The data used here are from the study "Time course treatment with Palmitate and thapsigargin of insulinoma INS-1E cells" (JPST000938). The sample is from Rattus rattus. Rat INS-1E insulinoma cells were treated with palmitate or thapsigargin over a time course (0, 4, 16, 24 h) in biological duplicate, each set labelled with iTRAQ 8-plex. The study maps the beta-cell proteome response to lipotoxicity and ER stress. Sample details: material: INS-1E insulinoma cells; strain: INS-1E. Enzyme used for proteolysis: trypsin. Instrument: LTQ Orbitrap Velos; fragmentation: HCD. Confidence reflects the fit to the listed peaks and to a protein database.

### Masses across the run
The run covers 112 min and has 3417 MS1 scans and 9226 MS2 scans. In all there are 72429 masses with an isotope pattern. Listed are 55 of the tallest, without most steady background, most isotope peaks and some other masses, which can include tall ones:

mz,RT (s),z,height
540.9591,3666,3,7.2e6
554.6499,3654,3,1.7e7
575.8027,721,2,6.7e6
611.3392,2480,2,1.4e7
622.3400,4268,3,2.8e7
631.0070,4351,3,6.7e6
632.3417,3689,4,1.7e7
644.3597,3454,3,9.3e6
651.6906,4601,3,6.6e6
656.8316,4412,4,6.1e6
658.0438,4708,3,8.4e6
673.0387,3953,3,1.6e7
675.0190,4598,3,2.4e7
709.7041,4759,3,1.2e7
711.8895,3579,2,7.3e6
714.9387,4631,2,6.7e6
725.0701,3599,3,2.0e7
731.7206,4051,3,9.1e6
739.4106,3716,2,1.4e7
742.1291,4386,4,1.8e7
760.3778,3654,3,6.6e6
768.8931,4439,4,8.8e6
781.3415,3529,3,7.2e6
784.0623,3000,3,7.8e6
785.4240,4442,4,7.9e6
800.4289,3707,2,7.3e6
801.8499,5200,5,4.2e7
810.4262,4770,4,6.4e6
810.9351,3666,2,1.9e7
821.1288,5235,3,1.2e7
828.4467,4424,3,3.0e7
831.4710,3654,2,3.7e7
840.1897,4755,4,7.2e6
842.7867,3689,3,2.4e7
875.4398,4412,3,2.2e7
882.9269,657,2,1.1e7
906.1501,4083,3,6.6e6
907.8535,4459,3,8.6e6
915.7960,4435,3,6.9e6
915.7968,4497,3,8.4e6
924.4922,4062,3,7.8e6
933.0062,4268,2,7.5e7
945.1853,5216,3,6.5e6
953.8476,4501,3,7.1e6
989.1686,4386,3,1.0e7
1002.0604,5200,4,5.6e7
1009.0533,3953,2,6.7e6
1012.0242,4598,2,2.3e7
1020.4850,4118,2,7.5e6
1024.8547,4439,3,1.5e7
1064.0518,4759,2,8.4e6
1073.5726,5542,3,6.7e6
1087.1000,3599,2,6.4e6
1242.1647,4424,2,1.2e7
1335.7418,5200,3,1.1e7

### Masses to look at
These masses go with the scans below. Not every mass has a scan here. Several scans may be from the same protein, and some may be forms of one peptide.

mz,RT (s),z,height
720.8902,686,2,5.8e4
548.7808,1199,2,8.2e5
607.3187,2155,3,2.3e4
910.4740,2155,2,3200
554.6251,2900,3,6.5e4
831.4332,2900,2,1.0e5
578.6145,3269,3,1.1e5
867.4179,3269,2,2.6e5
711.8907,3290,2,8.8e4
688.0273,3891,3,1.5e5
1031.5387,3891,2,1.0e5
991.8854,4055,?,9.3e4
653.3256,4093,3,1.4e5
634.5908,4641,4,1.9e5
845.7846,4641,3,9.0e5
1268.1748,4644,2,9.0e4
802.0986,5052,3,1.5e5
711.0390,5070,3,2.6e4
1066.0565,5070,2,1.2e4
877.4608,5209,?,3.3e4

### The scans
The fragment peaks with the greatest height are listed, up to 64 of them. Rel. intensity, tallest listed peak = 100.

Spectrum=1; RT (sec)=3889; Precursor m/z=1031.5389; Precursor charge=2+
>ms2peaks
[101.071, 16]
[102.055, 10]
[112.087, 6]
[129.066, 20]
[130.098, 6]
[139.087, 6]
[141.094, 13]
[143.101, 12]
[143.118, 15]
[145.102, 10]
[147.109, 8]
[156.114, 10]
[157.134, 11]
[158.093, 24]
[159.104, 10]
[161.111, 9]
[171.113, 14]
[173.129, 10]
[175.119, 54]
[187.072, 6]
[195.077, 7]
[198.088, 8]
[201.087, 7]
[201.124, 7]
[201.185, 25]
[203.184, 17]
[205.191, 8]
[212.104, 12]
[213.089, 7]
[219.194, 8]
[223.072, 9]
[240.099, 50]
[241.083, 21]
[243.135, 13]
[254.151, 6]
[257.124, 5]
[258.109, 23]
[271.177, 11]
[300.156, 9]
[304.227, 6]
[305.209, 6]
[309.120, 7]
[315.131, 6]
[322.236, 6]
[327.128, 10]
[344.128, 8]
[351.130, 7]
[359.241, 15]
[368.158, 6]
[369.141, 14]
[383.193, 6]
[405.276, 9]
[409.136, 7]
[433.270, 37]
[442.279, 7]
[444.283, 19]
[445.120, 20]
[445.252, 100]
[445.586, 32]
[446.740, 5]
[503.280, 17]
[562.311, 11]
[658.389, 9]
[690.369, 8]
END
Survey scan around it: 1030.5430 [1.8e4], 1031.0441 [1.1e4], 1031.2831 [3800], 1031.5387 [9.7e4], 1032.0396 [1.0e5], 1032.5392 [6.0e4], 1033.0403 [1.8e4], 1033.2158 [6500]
Fragment assignments:
- 175.12: y(1) +R
- 359.24: y(3) +AL
- 658.39: y(6) +GLE
- 433.27: b(1) +(itraq8)-Q
- 562.31: b(2) +E
- 690.37: b(3) +Q
- 158.09: y(1)-NH3
- 271.18: y(2)-NH3
- 405.28: a(1)
- 101.07: Imm-Q
- 102.06: Imm-E
- 112.09: Imm-R-NH3
- 305.21: tag ion
First choice: (itraq8)-QEQQSLEQEGLEALR
Estimated probability: 90%
Could also be: -
Protein: Secernin-2 (Scrn2, Q6AYR8, Rattus norvegicus)

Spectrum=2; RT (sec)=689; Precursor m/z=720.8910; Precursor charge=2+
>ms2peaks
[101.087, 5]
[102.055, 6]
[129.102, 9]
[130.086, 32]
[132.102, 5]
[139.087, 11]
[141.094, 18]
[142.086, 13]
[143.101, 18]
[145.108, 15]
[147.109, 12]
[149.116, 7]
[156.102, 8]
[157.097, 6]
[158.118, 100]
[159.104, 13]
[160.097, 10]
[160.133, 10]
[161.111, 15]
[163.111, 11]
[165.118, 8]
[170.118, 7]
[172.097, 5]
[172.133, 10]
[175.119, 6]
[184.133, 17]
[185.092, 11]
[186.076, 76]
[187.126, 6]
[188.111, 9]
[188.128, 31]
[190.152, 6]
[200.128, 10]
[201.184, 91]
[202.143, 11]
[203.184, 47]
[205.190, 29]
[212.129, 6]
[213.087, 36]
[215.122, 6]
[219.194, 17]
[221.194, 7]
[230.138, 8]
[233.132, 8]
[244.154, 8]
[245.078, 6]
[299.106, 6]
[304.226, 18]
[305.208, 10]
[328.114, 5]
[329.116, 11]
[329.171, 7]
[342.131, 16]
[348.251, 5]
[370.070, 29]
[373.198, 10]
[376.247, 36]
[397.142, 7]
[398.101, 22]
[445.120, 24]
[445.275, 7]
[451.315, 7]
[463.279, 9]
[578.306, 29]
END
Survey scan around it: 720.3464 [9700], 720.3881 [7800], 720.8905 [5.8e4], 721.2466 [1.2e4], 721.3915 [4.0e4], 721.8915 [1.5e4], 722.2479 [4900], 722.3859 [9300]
Fragment assignments:
- 451.32: y(1) +K(itraq8)
- 376.25: b(1) +(itraq8)-A
- 463.28: b(2) +S
- 578.31: b(3) +D
- 445.28: b(2)-H2O
- 348.25: a(1)
- 102.06: Imm-E
- 305.21: tag ion
First choice: (itraq8)-ASDPDEAK(itraq8)
Estimated probability: 90%
Could also be: -
Protein: Protein flightless-1 homolog (Flii, Q5RKI5, Rattus norvegicus)

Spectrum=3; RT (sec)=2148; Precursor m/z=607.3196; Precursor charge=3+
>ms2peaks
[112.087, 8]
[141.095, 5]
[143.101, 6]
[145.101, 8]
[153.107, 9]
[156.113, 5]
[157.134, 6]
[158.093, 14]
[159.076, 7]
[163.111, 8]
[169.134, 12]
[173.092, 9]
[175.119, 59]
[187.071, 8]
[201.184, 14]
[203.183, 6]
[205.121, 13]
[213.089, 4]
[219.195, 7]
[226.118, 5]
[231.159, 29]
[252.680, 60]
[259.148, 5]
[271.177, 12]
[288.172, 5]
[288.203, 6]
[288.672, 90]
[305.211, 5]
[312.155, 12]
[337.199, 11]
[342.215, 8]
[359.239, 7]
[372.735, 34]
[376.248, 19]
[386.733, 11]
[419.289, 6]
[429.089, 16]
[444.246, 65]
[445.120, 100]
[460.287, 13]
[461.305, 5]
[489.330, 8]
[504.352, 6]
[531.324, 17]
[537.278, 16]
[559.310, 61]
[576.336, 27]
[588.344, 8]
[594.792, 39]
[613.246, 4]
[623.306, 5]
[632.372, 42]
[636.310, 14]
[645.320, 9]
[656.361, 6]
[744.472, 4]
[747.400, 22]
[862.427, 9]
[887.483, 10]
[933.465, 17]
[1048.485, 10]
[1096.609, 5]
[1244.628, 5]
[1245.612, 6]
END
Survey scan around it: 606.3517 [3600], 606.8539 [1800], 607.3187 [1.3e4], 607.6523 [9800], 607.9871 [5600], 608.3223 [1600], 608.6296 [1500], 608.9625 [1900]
Fragment assignments:
- 175.12: y(1) +R
- 288.20: y(2) +L
- 359.24: y(3) +A
- 460.29: y(4) +T
- 531.32: y(5) +A
- 632.37: y(6) +T
- 747.40: y(7) +D
- 862.43: y(8) +D
- 933.47: y(9) +A
- 1048.49: y(10) +D
- 1244.63: y(12) +PV
- 461.31: b(1) +(itraq8)-R
- 231.16: b(1)²⁺
- 576.34: b(2) +D
- 288.67: b(2)²⁺
- 337.20: b(3)²⁺ +P
- 386.73: b(4)²⁺ +V
- 887.48: b(5) +D
- 444.25: b(5)²⁺
- 537.28: b(7)²⁺ +AD
- 594.79: b(8)²⁺ +D
- 645.32: b(9)²⁺ +T
- 158.09: y(1)-NH3
- 271.18: y(2)-NH3
- 342.22: y(3)-NH3
- 559.31: b(2)-NH3
- 656.36: b(3)-NH3
- 636.31: b(9)-H2O²⁺
- 159.08: int. DA-CO
- 173.09: int. TA
- 187.07: int. DA
- 213.09: int. DP
- 312.16: int. DPV
- 613.25: int. PVDADD
- 112.09: Imm-R-NH3
- 305.21: tag ion
- 1245.61: y(12)+i
First choice: (itraq8)-RDPVDADDTATALR
Estimated probability: 99%
Could also be: -
Protein: Nudix hydrolase 7 (Nudt7, D3ZV74, Rattus norvegicus)

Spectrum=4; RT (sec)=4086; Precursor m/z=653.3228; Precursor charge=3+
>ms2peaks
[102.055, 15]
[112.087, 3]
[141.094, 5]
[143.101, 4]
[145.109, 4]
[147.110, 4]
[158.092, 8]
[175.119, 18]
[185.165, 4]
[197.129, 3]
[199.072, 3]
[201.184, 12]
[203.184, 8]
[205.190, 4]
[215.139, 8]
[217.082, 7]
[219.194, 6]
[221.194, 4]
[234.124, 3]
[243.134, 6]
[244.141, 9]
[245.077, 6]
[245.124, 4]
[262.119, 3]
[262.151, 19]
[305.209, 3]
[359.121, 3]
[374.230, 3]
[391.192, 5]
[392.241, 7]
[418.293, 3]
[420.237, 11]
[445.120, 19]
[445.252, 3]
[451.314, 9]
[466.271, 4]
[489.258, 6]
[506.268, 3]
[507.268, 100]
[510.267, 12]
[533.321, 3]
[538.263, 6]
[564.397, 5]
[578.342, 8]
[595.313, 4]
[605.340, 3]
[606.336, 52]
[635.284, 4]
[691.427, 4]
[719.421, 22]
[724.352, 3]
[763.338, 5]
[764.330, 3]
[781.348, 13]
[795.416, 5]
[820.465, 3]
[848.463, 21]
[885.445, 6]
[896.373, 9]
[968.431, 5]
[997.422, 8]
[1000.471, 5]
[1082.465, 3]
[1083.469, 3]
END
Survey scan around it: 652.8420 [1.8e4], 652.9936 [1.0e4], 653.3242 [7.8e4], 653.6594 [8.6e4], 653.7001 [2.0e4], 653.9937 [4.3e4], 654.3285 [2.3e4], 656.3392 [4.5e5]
Fragment assignments: no ion series assigned
First choice: not identified

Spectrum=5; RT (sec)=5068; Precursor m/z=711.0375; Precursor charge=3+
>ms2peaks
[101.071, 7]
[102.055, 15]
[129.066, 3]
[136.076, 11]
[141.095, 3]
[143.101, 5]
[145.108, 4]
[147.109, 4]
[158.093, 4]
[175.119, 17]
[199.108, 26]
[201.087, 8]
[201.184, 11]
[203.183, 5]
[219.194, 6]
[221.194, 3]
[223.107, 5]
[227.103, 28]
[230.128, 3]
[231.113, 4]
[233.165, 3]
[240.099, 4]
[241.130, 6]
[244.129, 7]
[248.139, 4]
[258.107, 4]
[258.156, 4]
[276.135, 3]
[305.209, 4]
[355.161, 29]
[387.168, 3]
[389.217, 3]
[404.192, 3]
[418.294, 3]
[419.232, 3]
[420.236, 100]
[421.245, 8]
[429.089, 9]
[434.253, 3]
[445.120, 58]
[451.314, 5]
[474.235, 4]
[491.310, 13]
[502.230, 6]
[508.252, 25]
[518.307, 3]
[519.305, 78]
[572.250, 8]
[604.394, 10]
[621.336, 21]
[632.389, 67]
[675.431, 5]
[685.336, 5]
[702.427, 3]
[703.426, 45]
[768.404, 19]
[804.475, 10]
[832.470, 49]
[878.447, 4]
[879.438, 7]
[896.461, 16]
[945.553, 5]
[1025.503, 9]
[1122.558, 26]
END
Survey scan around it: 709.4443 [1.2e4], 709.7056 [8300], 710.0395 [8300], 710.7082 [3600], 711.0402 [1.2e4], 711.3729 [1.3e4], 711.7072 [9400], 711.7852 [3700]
Fragment assignments:
- 175.12: y(1) +R
- 572.25: y(4) +SYM(ox)
- 685.34: y(5) +L
- 420.24: b(1) +(itraq8)-D
- 519.31: b(2) +V
- 632.39: b(3) +L
- 703.43: b(4) +A
- 832.47: b(5) +E
- 945.55: b(6) +I
- 158.09: y(1)-NH3
- 258.16: y(2)-CH4SO
- 508.25: y(4)-CH4SO
- 621.34: y(5)-CH4SO
- 768.40: y(6)-CH4SO
- 896.46: y(7)-CH4SO
- 1025.50: y(8)-CH4SO
- 1122.56: y(9)-CH4SO
- 491.31: a(2)
- 604.39: a(3)
- 675.43: a(4)
- 804.48: a(5)
- 199.11: int. PE-CO
- 201.09: int. AE
- 227.10: int. PE
- 240.10: int. EQ-H2O
- 248.14: int. QF-CO
- 258.11: int. EQ
- 276.14: int. QF
- 355.16: int. PEQ
- 389.22: int. QFL
- 502.23: int. PEQF
- 101.07: Imm-Q
- 102.06: Imm-E
- 136.08: Imm-Y
- 305.21: tag ion
- 421.25: b(1)+i
First choice: (itraq8)-DVLAEIPEQFLSYM(ox)R
Estimated probability: 99%
Could also be: -
Protein: Copine-8 (Cpne8, B5DEX3, Rattus norvegicus)

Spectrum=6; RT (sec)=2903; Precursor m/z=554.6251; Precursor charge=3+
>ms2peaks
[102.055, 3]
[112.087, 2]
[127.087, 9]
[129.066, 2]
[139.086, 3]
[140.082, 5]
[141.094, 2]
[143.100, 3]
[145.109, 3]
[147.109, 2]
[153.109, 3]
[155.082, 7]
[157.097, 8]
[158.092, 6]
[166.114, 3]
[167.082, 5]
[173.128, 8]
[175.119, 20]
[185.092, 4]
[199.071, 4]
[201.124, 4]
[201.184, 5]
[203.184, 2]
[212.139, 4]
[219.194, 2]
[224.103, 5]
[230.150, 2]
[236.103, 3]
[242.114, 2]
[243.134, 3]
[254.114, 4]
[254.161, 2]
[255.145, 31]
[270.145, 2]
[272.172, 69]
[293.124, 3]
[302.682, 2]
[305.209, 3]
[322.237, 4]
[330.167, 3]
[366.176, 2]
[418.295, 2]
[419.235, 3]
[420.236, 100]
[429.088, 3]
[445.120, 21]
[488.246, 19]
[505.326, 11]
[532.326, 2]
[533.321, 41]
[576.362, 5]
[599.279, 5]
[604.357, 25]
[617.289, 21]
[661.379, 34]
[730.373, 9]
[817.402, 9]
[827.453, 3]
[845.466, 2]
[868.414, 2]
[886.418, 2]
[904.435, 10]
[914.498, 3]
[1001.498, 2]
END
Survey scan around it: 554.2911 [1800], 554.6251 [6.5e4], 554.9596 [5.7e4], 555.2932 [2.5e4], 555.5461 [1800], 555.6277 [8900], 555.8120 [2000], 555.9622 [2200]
Fragment assignments:
- 175.12: y(1) +R
- 272.17: y(2) +P
- 488.25: y(4) +SE
- 617.29: y(5) +E
- 730.37: y(6) +L
- 817.40: y(7) +S
- 904.44: y(8) +S
- 1001.50: y(9) +P
- 420.24: b(1) +(itraq8)-D
- 533.32: b(2) +L
- 604.36: b(3) +A
- 661.38: b(4) +G
- 845.47: b(6) +PS
- 158.09: y(1)-NH3
- 254.16: y(2)-H2O
- 255.15: y(2)-NH3
- 599.28: y(5)-H2O
- 886.42: y(8)-H2O
- 827.45: b(6)-H2O
- 914.50: b(7)-H2O
- 505.33: a(2)
- 576.36: a(3)
- 127.09: int. GP-CO
- 129.07: int. AG
- 155.08: int. GP
- 157.10: int. PS-CO
- 167.08: int. PS-H2O
- 173.13: int. SL-CO
- 185.09: int. PS
- 201.12: int. SL
- 224.10: int. GPS-H2O
- 242.11: int. GPS
- 243.13: int. LE
- 330.17: int. SLE
- 102.06: Imm-E
- 112.09: Imm-R-NH3
- 305.21: tag ion
First choice: (itraq8)-DLAGPSSLESEPR
Estimated probability: 99%
Could also be: -
Protein: ARFGEF family member 3 (Arfgef3, A0A8I5ZMK5, Rattus norvegicus)

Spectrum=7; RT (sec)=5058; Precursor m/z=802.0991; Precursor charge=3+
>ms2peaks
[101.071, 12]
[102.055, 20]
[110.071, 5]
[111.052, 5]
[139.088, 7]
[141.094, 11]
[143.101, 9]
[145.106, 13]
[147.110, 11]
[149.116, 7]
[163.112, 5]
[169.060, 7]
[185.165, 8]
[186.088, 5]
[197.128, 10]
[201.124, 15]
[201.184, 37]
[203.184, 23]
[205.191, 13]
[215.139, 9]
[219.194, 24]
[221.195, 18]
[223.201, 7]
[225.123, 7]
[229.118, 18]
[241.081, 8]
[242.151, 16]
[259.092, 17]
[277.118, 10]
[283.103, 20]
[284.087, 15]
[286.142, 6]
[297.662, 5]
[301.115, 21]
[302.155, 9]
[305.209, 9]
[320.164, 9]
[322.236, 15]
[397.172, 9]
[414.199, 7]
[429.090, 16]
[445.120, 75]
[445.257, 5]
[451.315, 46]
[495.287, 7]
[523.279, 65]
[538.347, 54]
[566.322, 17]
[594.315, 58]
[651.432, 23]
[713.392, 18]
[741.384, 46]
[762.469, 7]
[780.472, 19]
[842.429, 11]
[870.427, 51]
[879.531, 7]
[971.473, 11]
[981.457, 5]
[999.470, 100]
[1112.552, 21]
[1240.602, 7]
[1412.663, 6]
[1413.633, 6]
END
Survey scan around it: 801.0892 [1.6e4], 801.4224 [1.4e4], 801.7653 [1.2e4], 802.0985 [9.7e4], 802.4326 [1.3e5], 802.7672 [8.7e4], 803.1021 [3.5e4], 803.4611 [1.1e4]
Fragment assignments:
- 451.32: y(1) +K(itraq8)
- 538.35: y(2) +S
- 651.43: y(3) +L
- 780.47: y(4) +E
- 879.53: y(5) +V
- 523.28: b(1) +(itraq8)-W(diox)
- 594.32: b(2) +A
- 741.38: b(3) +F
- 870.43: b(4) +E
- 999.47: b(5) +E
- 1112.55: b(6) +L
- 1240.60: b(7) +Q
- 1412.66: b(9) +GD
- 762.47: y(4)-H2O
- 981.46: b(5)-H2O
- 495.29: a(1)
- 566.32: a(2)
- 713.39: a(3)
- 842.43: a(4)
- 971.47: a(5)
- 186.09: int. QG
- 201.12: int. LS
- 229.12: int. DL
- 241.08: int. EE-H2O
- 242.15: int. LQ
- 259.09: int. EE
- 277.12: int. FE
- 286.14: int. GDL
- 301.12: int. QGD
- 414.20: int. LQGD
- 101.07: Imm-Q
- 102.06: Imm-E
- 305.21: tag ion
First choice: (itraq8)-W(diox)AFEELQGDLVELSK(itraq8)
Estimated probability: 90%
Could also be: -
Protein: Pumilio homolog 3 (Pum3, Q562C7, Rattus norvegicus)

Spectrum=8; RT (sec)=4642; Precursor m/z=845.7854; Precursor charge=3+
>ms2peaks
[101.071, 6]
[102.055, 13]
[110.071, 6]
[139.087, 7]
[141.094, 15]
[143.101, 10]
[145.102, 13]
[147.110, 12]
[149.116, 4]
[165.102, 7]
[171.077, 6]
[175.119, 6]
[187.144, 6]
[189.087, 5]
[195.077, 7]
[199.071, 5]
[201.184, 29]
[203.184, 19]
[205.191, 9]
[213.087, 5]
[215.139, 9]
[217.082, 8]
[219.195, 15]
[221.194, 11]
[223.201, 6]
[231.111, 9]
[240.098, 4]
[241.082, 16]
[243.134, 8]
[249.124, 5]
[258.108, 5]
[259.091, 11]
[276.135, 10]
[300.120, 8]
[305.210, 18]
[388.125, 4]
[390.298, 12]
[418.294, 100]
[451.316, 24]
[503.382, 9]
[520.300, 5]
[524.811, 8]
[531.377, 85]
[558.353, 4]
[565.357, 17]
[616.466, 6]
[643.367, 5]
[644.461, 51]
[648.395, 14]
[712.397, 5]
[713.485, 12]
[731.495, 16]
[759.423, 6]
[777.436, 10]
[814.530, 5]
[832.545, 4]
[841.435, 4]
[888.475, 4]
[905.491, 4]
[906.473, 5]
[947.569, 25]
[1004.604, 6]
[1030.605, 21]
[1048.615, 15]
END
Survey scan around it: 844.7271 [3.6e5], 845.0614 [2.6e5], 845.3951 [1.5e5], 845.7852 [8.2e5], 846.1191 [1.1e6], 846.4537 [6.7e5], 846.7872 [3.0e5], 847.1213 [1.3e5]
Fragment assignments:
- 451.32: y(1) +K(itraq8)
- 565.36: y(2) +N
- 712.40: y(3) +M(ox)
- 841.44: y(4) +E
- 418.29: b(1) +(itraq8)-L
- 531.38: b(2) +I
- 644.46: b(3) +L
- 731.50: b(4) +S
- 832.55: b(5) +T
- 947.57: b(6) +D
- 1048.62: b(7) +T
- 648.40: y(3)-CH4SO
- 777.44: y(4)-CH4SO
- 905.49: y(5)-CH4SO
- 713.49: b(4)-H2O
- 814.53: b(5)-H2O
- 1030.61: b(7)-H2O
- 390.30: a(1)
- 503.38: a(2)
- 616.47: a(3)
- 171.08: int. ST-H2O
- 187.14: int. TL-CO
- 189.09: int. ST
- 199.07: int. TD-H2O
- 215.14: int. TL
- 217.08: int. TD
- 240.10: int. QE-H2O
- 241.08: int. EE-H2O
- 243.13: int. LE
- 258.11: int. QE
- 259.09: int. EE
- 276.14: int. FQ
- 101.07: Imm-Q
- 102.06: Imm-E
- 305.21: tag ion
First choice: (itraq8)-LILSTDTLEEFQEM(ox)NK(itraq8)
Estimated probability: 99%
Could also be: -
Protein: Ubiquinol-cytochrome-c reductase complex assembly factor 2 (Uqcc2, B5DFN3, Rattus norvegicus)

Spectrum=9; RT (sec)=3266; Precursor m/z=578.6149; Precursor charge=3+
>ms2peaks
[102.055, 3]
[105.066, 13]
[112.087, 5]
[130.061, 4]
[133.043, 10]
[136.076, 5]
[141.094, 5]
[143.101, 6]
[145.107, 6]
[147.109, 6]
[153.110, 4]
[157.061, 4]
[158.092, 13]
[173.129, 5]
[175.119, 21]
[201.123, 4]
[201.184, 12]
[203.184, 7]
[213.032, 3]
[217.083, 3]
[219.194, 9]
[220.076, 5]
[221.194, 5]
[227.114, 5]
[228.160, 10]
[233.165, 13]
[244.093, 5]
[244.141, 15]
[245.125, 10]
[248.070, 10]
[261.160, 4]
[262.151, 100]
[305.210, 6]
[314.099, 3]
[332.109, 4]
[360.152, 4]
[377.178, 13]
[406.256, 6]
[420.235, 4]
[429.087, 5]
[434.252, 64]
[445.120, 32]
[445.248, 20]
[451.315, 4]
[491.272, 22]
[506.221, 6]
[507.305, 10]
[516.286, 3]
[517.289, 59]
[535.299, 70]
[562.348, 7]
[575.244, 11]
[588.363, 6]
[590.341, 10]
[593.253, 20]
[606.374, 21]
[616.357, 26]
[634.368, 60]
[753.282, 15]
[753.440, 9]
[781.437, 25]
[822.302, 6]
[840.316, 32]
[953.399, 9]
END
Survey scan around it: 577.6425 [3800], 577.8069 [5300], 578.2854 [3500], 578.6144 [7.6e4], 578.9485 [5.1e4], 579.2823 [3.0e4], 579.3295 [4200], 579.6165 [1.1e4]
Fragment assignments:
- 175.12: y(1) +R
- 262.15: y(2) +S
- 377.18: y(3) +D
- 506.22: y(4) +E
- 593.25: y(5) +S
- 753.28: y(6) +C(cam)
- 840.32: y(7) +S
- 953.40: y(8) +L
- 434.25: b(1) +(itraq8)-E
- 535.30: b(2) +T
- 634.37: b(3) +V
- 781.44: b(4) +F
- 158.09: y(1)-NH3
- 244.14: y(2)-H2O
- 245.13: y(2)-NH3
- 360.15: y(3)-NH3
- 575.24: y(5)-H2O
- 822.30: y(7)-H2O
- 517.29: b(2)-H2O
- 616.36: b(3)-H2O
- 406.26: a(1)
- 507.31: a(2)
- 606.37: a(3)
- 753.44: a(4)
- 173.13: int. TV-CO
- 201.12: int. TV
- 217.08: int. SE
- 220.08: int. SC(cam)-CO
- 233.17: int. FL-CO
- 248.07: int. SC(cam)
- 261.16: int. FL
- 314.10: int. SED-H2O
- 332.11: int. SED
- 102.06: Imm-E
- 112.09: Imm-R-NH3
- 133.04: Imm-C(cam)
- 305.21: tag ion
First choice: (itraq8)-ETVFLSC(cam)SEDSR
Estimated probability: 99%
Could also be: -
Protein: Methylosome protein WDR77 (Wdr77, Q4QR85, Rattus norvegicus)

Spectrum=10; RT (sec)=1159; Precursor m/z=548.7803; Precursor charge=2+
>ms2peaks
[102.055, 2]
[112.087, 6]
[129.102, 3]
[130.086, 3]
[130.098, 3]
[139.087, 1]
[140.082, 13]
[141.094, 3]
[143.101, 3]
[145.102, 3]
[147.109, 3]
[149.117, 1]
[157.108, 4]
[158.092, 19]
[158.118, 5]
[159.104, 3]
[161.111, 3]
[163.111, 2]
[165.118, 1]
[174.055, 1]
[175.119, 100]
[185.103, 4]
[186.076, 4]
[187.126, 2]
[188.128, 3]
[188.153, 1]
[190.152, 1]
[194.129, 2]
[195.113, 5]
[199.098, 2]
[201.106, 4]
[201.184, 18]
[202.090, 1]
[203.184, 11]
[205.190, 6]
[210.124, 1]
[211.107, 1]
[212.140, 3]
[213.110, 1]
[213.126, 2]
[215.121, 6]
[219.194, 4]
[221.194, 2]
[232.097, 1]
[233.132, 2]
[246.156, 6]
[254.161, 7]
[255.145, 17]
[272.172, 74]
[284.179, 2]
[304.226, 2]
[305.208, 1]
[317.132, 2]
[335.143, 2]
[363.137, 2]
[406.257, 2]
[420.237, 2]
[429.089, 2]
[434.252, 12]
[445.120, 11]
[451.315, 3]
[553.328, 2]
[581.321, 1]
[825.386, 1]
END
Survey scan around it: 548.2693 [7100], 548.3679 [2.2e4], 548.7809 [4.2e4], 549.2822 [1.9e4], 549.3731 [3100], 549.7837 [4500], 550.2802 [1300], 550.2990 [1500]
Fragment assignments: no ion series assigned
First choice: unassigned

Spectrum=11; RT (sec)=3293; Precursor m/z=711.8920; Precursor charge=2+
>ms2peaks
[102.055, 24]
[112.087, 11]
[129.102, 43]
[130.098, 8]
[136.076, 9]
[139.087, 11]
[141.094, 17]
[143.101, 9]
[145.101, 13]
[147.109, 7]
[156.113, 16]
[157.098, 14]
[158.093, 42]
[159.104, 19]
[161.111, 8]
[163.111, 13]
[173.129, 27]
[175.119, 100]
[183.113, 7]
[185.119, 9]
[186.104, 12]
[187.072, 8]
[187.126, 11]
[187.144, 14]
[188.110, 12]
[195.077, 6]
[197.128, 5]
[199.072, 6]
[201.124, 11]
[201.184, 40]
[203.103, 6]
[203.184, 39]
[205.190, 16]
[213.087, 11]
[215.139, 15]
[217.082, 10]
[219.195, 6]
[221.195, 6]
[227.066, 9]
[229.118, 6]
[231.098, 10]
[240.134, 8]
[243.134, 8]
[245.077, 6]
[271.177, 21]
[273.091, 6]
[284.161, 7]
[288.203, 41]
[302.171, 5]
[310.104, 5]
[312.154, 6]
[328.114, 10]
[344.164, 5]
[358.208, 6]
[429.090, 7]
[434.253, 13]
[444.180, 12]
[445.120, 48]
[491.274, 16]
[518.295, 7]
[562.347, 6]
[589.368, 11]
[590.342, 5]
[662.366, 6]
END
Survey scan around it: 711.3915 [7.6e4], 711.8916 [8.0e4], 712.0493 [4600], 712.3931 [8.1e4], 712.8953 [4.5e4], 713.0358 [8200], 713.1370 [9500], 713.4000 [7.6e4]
Fragment assignments:
- 175.12: y(1) +R
- 288.20: y(2) +L
- 589.37: y(5) +TLS
- 434.25: b(1) +(itraq8)-E
- 491.27: b(2) +G
- 590.34: b(3) +V
- 158.09: y(1)-NH3
- 271.18: y(2)-NH3
- 358.21: y(3)-NH3
- 562.35: a(3)
- 284.16: int. TLS-H2O
- 302.17: int. TLS
- 102.06: Imm-E
- 112.09: Imm-R-NH3
First choice: (itraq8)-EGVEDTLSLR
Estimated probability: 99%
Could also be: -
Protein: Leucine-rich repeat flightless-interacting protein 2 (Lrrfip2, A0A8I5ZQP7, Rattus norvegicus)

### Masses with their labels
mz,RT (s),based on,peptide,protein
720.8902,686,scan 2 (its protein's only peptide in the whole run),(itraq8)-ASDPDEAK(itraq8),Flii (rests on one peptide)
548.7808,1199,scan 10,not assigned,-
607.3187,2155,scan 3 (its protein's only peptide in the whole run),(itraq8)-RDPVDADDTATALR,Nudt7 (rests on one peptide)
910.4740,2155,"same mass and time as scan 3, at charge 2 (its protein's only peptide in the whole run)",(itraq8)-RDPVDADDTATALR,Nudt7 (rests on one peptide)
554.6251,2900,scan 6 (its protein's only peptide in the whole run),(itraq8)-DLAGPSSLESEPR,Arfgef3 (rests on one peptide)
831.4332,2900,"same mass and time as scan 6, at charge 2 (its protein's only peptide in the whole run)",(itraq8)-DLAGPSSLESEPR,Arfgef3 (rests on one peptide)
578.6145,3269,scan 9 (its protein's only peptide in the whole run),(itraq8)-ETVFLSC(cam)SEDSR,Wdr77 (rests on one peptide)
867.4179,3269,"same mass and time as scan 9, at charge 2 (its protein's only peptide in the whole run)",(itraq8)-ETVFLSC(cam)SEDSR,Wdr77 (rests on one peptide)
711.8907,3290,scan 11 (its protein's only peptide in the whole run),(itraq8)-EGVEDTLSLR,Lrrfip2 (rests on one peptide)
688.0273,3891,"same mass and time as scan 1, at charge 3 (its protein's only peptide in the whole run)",(itraq8)-QEQQSLEQEGLEALR,Scrn2 (rests on one peptide)
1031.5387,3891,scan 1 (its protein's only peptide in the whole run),(itraq8)-QEQQSLEQEGLEALR,Scrn2 (rests on one peptide)
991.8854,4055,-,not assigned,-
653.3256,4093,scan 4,not assigned,-
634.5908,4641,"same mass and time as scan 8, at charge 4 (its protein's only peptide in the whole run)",(itraq8)-LILSTDTLEEFQEM(ox)NK(itraq8),Uqcc2 (rests on one peptide)
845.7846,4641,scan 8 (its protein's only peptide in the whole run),(itraq8)-LILSTDTLEEFQEM(ox)NK(itraq8),Uqcc2 (rests on one peptide)
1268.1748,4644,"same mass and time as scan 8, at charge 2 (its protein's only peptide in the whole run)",(itraq8)-LILSTDTLEEFQEM(ox)NK(itraq8),Uqcc2 (rests on one peptide)
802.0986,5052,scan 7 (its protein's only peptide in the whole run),(itraq8)-W(diox)AFEELQGDLVELSK(itraq8),Pum3 (rests on one peptide)
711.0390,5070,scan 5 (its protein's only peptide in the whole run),(itraq8)-DVLAEIPEQFLSYM(ox)R,Cpne8 (rests on one peptide)
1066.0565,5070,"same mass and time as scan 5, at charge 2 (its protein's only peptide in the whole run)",(itraq8)-DVLAEIPEQFLSYM(ox)R,Cpne8 (rests on one peptide)
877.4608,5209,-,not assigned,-